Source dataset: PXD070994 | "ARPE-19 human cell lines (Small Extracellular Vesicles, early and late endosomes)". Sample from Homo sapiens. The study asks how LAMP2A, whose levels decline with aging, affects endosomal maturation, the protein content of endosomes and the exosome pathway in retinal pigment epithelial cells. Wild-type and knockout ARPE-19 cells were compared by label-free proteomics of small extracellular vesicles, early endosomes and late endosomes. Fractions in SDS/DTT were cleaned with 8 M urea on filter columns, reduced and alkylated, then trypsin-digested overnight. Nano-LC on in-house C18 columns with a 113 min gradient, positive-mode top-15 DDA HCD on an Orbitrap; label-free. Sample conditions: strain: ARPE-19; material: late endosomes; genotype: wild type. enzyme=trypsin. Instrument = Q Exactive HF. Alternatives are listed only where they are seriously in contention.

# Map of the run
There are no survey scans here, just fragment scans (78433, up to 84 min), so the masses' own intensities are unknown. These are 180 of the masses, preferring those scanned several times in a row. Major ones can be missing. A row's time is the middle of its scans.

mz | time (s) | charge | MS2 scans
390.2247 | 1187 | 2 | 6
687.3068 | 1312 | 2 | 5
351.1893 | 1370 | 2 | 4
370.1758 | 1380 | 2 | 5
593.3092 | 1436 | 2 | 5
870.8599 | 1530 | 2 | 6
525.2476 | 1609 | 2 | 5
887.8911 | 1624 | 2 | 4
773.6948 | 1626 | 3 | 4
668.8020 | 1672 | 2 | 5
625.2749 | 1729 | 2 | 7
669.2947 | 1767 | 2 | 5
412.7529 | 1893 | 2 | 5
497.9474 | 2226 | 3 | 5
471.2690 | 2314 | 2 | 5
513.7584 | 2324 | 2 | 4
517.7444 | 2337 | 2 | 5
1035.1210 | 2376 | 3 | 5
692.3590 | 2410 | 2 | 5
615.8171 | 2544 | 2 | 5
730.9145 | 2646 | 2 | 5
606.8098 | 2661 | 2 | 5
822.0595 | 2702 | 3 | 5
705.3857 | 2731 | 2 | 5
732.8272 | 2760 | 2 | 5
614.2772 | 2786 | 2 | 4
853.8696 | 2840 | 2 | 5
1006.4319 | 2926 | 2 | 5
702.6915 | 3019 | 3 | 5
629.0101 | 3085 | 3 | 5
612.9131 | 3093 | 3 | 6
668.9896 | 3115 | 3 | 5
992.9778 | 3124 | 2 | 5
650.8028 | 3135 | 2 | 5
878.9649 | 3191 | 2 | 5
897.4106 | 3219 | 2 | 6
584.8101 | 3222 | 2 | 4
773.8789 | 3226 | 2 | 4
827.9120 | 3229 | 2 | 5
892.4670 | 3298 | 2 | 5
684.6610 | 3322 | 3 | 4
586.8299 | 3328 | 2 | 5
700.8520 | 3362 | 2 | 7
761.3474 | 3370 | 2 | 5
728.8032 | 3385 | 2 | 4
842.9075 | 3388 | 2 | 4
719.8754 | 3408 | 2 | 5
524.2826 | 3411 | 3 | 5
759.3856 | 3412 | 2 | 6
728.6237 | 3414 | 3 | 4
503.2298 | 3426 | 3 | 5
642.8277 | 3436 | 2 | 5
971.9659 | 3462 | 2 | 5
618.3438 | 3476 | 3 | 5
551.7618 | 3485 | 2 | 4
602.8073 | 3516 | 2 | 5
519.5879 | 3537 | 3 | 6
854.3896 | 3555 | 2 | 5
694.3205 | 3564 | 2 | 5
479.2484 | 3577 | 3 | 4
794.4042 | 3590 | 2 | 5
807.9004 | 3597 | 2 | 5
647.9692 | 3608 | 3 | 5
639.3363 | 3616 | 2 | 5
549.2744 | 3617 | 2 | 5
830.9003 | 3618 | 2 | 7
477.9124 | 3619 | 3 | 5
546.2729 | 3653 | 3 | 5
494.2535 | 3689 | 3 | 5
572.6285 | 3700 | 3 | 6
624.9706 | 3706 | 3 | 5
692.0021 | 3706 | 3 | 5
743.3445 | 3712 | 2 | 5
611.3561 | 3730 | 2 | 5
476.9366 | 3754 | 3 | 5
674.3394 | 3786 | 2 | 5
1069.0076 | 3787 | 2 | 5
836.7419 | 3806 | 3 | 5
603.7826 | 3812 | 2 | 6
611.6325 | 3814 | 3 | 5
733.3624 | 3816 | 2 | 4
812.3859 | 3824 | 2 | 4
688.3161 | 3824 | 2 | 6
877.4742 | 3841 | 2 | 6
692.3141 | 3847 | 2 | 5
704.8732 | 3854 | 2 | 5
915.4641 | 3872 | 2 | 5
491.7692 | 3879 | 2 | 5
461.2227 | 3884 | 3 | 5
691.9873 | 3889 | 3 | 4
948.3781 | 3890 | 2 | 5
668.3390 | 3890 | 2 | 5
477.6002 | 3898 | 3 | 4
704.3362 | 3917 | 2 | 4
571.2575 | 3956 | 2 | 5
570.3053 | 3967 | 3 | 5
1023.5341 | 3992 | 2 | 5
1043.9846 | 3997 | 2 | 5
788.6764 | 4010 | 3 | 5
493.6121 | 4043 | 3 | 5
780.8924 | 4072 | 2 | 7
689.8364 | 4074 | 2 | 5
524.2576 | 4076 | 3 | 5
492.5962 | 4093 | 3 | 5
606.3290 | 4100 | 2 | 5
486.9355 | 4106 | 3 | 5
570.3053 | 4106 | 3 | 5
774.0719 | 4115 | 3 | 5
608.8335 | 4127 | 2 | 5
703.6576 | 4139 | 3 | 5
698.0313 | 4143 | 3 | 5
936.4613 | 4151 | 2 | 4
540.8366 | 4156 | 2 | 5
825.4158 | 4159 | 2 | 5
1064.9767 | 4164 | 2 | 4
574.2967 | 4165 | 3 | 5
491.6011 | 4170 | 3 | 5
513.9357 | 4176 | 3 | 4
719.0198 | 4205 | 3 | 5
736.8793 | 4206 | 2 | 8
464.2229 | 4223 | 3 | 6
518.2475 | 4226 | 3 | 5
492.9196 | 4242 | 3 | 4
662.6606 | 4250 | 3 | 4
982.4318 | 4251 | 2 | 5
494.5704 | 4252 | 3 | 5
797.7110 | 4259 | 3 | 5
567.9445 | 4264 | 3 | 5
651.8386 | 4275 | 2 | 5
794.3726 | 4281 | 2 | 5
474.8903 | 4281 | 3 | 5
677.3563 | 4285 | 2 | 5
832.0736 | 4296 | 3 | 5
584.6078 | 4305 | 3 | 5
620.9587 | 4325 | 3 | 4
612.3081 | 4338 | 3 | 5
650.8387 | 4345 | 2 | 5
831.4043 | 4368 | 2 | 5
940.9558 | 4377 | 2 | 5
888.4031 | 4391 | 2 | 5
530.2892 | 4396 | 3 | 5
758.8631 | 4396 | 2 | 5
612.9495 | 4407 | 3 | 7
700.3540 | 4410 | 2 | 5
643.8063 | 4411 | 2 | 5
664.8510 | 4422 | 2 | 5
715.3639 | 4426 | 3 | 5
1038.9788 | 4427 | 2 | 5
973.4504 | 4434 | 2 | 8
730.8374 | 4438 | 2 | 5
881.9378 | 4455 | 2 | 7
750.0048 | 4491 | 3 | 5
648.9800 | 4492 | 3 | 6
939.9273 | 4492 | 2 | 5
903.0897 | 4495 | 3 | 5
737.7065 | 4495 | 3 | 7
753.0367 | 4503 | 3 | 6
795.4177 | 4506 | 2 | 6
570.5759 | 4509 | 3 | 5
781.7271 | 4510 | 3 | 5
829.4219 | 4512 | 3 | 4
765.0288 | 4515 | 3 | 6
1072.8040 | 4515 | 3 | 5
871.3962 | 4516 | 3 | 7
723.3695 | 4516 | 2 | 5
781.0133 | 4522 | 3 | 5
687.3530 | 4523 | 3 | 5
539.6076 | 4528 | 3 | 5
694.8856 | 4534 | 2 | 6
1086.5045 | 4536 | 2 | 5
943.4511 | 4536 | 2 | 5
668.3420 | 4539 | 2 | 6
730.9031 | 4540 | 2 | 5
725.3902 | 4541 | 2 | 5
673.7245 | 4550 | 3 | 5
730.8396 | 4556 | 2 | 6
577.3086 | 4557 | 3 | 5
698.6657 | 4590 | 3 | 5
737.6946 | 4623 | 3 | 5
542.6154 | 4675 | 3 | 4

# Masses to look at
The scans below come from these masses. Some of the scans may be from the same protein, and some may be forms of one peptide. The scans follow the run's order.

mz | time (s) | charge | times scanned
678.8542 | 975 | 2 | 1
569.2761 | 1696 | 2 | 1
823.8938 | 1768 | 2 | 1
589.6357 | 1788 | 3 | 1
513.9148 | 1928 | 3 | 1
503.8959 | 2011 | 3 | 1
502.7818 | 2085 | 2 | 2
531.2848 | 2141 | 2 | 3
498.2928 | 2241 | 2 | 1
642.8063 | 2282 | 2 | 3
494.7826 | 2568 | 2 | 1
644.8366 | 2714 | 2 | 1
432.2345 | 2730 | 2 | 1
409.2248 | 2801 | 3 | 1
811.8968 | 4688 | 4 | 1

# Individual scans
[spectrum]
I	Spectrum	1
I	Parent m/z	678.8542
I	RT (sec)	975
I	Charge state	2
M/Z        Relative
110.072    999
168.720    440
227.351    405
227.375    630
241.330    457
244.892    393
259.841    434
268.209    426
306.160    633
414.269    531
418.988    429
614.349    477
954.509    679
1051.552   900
Peptide call: APHPSHTSQPVAK
P(correct): 90%
From: Agrin (AGRN, O00468)
Fragment matches:
ion	m/z
imm(H)	110.072
y10+	1051.552
y9+	954.509
b3+	306.160
y4+	414.269

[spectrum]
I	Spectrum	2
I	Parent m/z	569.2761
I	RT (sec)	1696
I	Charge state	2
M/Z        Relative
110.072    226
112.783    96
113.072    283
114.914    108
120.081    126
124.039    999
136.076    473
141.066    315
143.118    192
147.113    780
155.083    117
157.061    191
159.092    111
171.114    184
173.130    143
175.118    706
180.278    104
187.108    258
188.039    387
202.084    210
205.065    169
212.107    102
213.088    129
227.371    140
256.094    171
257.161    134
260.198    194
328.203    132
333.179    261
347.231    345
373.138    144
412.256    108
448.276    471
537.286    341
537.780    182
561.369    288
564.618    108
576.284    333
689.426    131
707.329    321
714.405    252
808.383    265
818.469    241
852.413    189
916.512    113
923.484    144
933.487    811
Peptide call: GM(+15.99)DEQLTSLK
P(correct): 99%
From: Utrophin (UTRN, P46939)
Fragment matches:
ion	m/z
y8+	933.487
y1+	147.113
y4+	448.276
y3+	347.231
b2-CH4SO+	141.066
y5+	561.369
y7+	818.469
y2+	260.198
b3-CH4SO+	256.094
b2+	205.065
internal DEQ	373.138
y6+	689.426

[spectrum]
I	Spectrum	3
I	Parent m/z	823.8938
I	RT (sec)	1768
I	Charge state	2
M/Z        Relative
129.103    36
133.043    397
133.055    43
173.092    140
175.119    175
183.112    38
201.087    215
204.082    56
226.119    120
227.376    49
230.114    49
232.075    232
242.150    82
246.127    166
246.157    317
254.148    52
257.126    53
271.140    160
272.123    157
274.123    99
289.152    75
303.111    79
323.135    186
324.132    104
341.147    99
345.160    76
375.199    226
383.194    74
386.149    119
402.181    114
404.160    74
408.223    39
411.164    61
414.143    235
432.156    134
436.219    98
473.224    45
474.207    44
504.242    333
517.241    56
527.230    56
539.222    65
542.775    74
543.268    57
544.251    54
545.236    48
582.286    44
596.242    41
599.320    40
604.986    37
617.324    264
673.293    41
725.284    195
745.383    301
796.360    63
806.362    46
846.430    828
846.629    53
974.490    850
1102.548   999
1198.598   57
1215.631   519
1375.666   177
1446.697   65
Peptide call: EAAC(+57.02)LQQTQIEEAR
P(correct): 99%
From: Agrin (AGRN, O00468)
Fragment matches:
ion	m/z
y9+	1102.548
y8+	974.490
y7+	846.430
y10+	1215.631
imm(C(cam))	133.043
y4+	504.242
y2+	246.157
y6+	745.383
y5+	617.324
b4-H2O+	414.143
internal AC(+57.02)	232.075
y3+	375.199
b2+	201.087
y11+	1375.666
y1+	175.119
internal C(+57.02)L-CO	246.127
b3+	272.123
a2+	173.092
b4+	432.156
internal C(+57.02)LQ	402.181
internal C(+57.02)L	274.123
internal LQ	242.150
internal AAC(+57.02)	303.111
internal AC(+57.02)L	345.160
y9-H2O++	542.775
a4+	404.160
y12+	1446.697
y10-NH3+	1198.598
y9-NH3++	543.268
b5-H2O+	527.230
a5+	517.241
internal QQ	257.126
internal QT	230.114
b5+	545.236
b6+	673.293
y5-H2O+	599.320

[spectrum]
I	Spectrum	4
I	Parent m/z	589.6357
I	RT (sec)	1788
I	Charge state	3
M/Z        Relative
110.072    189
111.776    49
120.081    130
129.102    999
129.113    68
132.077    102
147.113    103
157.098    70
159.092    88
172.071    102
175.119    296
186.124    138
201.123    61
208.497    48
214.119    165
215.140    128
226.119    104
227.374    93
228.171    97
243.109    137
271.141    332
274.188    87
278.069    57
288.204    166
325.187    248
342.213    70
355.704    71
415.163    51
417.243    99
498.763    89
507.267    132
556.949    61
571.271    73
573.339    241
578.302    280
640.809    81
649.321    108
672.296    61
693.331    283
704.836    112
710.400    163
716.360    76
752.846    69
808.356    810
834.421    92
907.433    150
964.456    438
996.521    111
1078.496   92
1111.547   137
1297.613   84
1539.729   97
Peptide call: VKNQWDGTQHGVELR
P(correct): 99%
From: Utrophin (UTRN, P46939)
Fragment matches:
ion	m/z
y1+	175.119
b3-NH3+	325.187
y5+	573.339
imm(H)	110.072
y2+	288.204
y6+	710.400
y10+	1111.547
y12-NH3++	704.836
y9+	996.521
y11++	649.321
y3+	417.243
b2+	228.171
y13+	1539.729
y14++	834.421
y9++	498.763
imm(W)	159.092
y11+	1297.613
y11-NH3++	640.809
y6++	355.704
b3+	342.213
imm(R)	129.113

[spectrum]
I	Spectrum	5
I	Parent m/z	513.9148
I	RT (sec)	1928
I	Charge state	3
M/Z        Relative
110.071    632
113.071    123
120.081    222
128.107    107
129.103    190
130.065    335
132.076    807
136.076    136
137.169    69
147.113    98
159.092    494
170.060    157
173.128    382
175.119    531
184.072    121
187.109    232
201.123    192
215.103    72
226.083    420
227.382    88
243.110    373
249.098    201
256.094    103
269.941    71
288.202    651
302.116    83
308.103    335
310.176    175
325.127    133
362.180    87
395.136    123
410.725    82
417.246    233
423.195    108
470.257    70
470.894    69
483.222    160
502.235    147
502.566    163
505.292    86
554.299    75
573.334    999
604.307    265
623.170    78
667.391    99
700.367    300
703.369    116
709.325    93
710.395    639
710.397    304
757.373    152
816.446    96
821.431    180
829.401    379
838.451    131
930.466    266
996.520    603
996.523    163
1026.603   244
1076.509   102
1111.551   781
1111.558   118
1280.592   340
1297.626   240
Compared with scan 4, this peptide measures about 227.16 Da lighter. Shared peaks include that scan's y1+, y2+, y3+, y5+, y6+, y9+, y10+ and y11+.
Peptide call: NQWDGTQHGVELR
P(correct): 99%
From: Utrophin (UTRN, P46939)
Fragment matches:
ion	m/z
y5+	573.334
y10+	1111.551
y2+	288.202
y6+	710.395
imm(H)	110.071
y1+	175.119
imm(W)	159.092
b2-NH3+	226.083
b2+	243.110
y11-NH3+	1280.592
y11+	1297.626
y3+	417.246
y7-NH3+	821.431
y9+	996.523
y7+	838.451
internal WD	302.116
y7-H2O++	410.725
y8++	470.257

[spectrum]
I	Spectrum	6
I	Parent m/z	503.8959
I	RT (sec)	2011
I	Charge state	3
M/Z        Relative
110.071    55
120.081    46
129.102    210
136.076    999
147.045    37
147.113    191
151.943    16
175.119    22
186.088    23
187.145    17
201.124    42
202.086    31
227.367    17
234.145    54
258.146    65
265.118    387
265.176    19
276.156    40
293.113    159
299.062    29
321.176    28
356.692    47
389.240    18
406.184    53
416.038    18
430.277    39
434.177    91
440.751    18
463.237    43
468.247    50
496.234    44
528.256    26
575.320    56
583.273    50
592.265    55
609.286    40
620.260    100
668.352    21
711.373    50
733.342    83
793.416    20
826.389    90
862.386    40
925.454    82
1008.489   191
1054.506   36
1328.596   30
Peptide call: YEYEVDKDFSSK
P(correct): 99%
From: Endoplasmic reticulum-Golgi intermediate compartment protein 2 (ERGIC2, Q96RQ1)
Fragment matches:
ion	m/z
imm(Y)	136.076
a2+	265.118
y1-H2O+	129.102
y1+	147.113
b2+	293.113
y7+	826.389
y8+	925.454
y2+	234.145
y6+	711.373
y5+	583.273
y4+	468.247
imm(F)	120.081
y8++	463.237
y10++	609.286
y9+	1054.506
y11-H2O+	1328.596
y3+	321.176

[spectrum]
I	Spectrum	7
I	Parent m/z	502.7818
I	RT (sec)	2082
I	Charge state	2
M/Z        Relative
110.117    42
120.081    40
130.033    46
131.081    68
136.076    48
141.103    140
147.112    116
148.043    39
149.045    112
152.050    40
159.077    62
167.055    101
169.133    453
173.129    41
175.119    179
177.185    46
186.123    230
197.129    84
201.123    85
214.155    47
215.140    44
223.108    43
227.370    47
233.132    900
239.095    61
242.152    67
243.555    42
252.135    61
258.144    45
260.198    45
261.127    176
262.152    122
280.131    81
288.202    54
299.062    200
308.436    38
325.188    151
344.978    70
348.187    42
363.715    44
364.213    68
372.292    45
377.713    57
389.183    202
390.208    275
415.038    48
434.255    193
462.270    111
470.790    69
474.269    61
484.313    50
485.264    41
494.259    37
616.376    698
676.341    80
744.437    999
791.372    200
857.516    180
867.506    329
Peptide call: M(+15.99)LQLIQSR
P(correct): 99%
From: Endoplasmic reticulum-Golgi intermediate compartment protein 2 (ERGIC2, Q96RQ1)
Fragment matches:
ion	m/z
y6+	744.437
a2+	233.132
y5+	616.376
y3+	390.208
b3+	389.183
y7+	857.516
y1+	175.119
b2+	261.127
b3-CH4SO+	325.188
y2+	262.152
b2-CH4SO+	197.129
y6-NH3++	364.213
internal LQ	242.152
internal LQ-CO	214.155
y6-H2O++	363.715
precursor-NH3++	494.259

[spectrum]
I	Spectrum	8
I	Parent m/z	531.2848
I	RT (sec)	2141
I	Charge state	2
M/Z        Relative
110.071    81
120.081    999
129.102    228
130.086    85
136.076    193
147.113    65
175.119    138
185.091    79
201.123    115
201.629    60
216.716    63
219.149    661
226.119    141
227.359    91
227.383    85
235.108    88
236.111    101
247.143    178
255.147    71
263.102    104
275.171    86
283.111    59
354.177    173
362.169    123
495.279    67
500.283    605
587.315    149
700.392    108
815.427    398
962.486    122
Peptide call: VFDLSPQQK
P(correct): 99%
From: Endoplasmic reticulum-Golgi intermediate compartment protein 2 (ERGIC2, Q96RQ1)
Fragment matches:
ion	m/z
imm(F)	120.081
a2+	219.149
y4+	500.283
y7+	815.427
y1-H2O+	129.102
b2+	247.143
internal PQQ	354.177
y5+	587.315
internal PQ	226.119
b3+	362.169
y8+	962.486
internal LS	201.123
y6+	700.392
internal FD	263.102
internal FD-CO	235.108
y2+	275.171
y1-NH3+	130.086
internal SP	185.091
y1+	147.113

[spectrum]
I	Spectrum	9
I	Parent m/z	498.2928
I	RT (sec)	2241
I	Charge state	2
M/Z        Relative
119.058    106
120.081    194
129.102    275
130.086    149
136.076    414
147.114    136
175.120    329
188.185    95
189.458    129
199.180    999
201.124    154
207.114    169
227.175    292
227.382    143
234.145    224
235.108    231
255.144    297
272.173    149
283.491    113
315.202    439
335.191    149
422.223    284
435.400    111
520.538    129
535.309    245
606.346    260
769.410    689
Peptide call: ILYALSTSK
P(correct): 99%
From: Endoplasmic reticulum aminopeptidase 2 (ERAP2, Q6P179)
Fragment matches:
ion	m/z
a2+	199.180
y7+	769.410
imm(Y)	136.076
b2+	227.175
y4+	422.223
y1-H2O+	129.102
y6+	606.346
y5+	535.309
internal YA	235.108
y2+	234.145
internal YA-CO	207.114
internal LS	201.124
y3+	335.191
y1-NH3+	130.086
y1+	147.114

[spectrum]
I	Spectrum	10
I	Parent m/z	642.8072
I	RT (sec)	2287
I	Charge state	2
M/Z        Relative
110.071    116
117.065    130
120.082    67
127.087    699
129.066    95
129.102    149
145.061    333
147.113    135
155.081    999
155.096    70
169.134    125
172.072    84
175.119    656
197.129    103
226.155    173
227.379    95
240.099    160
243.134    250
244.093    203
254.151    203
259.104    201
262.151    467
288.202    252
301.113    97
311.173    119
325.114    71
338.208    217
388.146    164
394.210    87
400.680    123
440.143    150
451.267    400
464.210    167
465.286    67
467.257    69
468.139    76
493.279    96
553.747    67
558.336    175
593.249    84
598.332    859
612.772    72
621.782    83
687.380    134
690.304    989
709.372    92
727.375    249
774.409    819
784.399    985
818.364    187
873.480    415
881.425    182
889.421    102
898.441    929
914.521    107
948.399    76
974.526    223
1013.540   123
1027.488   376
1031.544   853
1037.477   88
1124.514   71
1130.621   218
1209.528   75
Peptide call: (-17.03)-QLLEQPESDSR
P(correct): 99%
From: Utrophin (UTRN, P46939)
Fragment matches:
ion	m/z
y6+	690.304
y1+	175.119
y2+	262.151
b3+	338.208
y7+	818.364
y4+	464.210
y7-H2O++	400.680
a2+	197.129
y5+	593.249
Another precursor seems to contribute: GPVGTVSEAQLAR [z=2] - b2+ 155.081, b3+ 254.151, b4+ 311.173, y5+ 558.336, y6+ 687.380, y7+ 774.409, y8+ 873.480, y9+ 974.526, y10+ 1031.544, y11+ 1130.621

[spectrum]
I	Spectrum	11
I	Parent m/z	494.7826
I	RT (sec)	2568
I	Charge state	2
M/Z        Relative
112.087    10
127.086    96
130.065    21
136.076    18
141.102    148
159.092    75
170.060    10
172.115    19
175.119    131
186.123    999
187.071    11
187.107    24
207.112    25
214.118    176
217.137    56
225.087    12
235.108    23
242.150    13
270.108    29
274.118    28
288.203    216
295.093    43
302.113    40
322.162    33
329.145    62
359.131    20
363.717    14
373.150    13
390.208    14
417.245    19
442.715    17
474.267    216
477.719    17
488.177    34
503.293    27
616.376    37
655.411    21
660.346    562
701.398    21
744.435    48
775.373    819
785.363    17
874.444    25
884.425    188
Compared with scan 7, the neutral mass is about 16.00 Da lighter. Recurring here: that scan's y1+, y3+, y5+ and y6+.
Peptide call: MLQLIQSR
P(correct): 90%
From: Endoplasmic reticulum-Golgi intermediate compartment protein 2 (ERGIC2, Q96RQ1)
Fragment matches:
ion	m/z
y1+	175.119
a2+	217.137
y6+	744.435
y5+	616.376
y4+	503.293
y6-H2O++	363.717
y3+	390.208
imm(R-NH3)	112.087
Another precursor seems to contribute: NVDWGEIR [z=2] - b2+ 214.118, y2+ 288.203, b3+ 329.145, y3+ 417.245, y4+ 474.267, y5+ 660.346, y6+ 775.373, y7+ 874.444

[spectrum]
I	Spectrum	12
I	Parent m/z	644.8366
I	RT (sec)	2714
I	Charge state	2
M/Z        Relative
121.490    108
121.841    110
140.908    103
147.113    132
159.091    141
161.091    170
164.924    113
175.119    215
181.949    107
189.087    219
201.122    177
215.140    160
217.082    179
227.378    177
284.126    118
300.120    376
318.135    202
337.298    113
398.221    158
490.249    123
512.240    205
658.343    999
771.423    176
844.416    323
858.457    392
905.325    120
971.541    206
Peptide call: TSEISIPADLDK
P(correct): 99%
From: Utrophin (UTRN, P46939)
Fragment matches:
ion	m/z
y6+	658.343
y8+	858.457
b3-H2O+	300.120
b2+	189.087
y9+	971.541
internal SE	217.082
internal IS	201.122
y7+	771.423
a2+	161.091
y1+	147.113
y4+	490.249
internal PAD	284.126

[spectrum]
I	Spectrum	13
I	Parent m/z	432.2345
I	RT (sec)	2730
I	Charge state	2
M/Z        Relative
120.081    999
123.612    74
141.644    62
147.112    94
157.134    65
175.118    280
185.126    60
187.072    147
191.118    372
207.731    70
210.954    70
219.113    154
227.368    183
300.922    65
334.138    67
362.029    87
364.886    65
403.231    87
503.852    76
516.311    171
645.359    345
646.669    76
Peptide call: AFEILDR
P(correct): 90%
Not ruled out: FAELLDR 5%
The fragments do not clearly separate these candidates.
From: Kinesin-like protein KIF16B (KIF16B, Q96L93)
Fragment matches under the best match:
ion	m/z
imm(F)	120.081
a2+	191.118
y5+	645.359
y1+	175.118
y4+	516.311
b2+	219.113
y3+	403.231

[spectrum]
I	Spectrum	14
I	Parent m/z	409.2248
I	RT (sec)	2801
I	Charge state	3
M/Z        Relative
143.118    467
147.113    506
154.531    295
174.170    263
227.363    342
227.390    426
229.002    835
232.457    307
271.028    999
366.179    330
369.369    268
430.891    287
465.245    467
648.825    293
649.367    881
Peptide call: LHDVLMELQK
P(correct): 90%
From: Utrophin (UTRN, P46939)
Fragment matches:
ion	m/z
y1+	147.113
b4+	465.245
b3+	366.179

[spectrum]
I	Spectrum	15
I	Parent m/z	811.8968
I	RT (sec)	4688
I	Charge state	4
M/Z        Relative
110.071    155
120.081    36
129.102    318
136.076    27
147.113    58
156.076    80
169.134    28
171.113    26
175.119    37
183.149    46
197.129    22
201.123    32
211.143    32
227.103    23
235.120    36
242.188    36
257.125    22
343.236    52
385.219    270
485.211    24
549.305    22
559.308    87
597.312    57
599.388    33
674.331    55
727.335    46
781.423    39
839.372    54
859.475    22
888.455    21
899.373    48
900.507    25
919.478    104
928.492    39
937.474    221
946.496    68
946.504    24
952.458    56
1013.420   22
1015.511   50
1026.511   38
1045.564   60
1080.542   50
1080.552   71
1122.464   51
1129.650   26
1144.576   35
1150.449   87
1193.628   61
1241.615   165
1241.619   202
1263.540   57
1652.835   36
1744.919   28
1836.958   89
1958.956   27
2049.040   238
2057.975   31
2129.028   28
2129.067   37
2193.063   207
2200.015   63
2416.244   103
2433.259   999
Peptide call: LGSYKPVNSVPFEDGHTDNHLPLLENNTH
P(correct): 90%
From: Endoplasmic reticulum-Golgi intermediate compartment protein 2 (ERGIC2, Q96RQ1)
Fragment matches:
ion	m/z
y8+	937.474
imm(H)	110.071
y8-H2O+	919.478
y1+	156.076
b9+	946.496
y19+	2200.015
b10+	1045.564
y6+	727.335
b9-H2O+	928.492
imm(F)	120.081
b19+	2057.975
imm(Y)	136.076
b2+	171.113
y4+	485.211
b8+	859.475
b5+	549.305
y2+	257.125

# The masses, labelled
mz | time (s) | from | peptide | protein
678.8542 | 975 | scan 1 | APHPSHTSQPVAK | AGRN
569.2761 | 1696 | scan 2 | GM(+15.99)DEQLTSLK | UTRN
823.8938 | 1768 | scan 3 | EAAC(+57.02)LQQTQIEEAR | AGRN
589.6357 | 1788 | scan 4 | VKNQWDGTQHGVELR | UTRN
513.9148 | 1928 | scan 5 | NQWDGTQHGVELR | UTRN
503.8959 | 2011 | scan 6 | YEYEVDKDFSSK | ERGIC2
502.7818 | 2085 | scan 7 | M(+15.99)LQLIQSR | ERGIC2
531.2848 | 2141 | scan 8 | VFDLSPQQK | ERGIC2
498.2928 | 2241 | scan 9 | ILYALSTSK | ERAP2
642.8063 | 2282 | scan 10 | (-17.03)-QLLEQPESDSR | UTRN
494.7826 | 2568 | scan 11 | MLQLIQSR | ERGIC2
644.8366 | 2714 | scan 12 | TSEISIPADLDK | UTRN
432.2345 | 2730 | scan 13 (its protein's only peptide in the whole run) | AFEILDR | KIF16B (rests on one peptide)
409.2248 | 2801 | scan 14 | LHDVLMELQK | UTRN
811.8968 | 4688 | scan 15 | LGSYKPVNSVPFEDGHTDNHLPLLENNTH | ERGIC2

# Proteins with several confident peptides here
- Scans 1 and 3: 2 peptides of Agrin (AGRN, O00468). These scans cover residues 647-660 and 1288-1300 of its 2068 residues.
- Scans 2, 4, 5, 10, 12 and 14: 6 peptides of Utrophin (UTRN, P46939). These scans cover residues 415-424, 1513-1522, 2222-2233, 2313-2327 and 3351-3361 of its 3433 residues.
- Scans 6, 7, 8, 11 and 15: 4 peptides of Endoplasmic reticulum-Golgi intermediate compartment protein 2 (ERGIC2, Q96RQ1). These scans cover residues 62-73, 113-121, 126-133 and 349-377 of its 377 residues.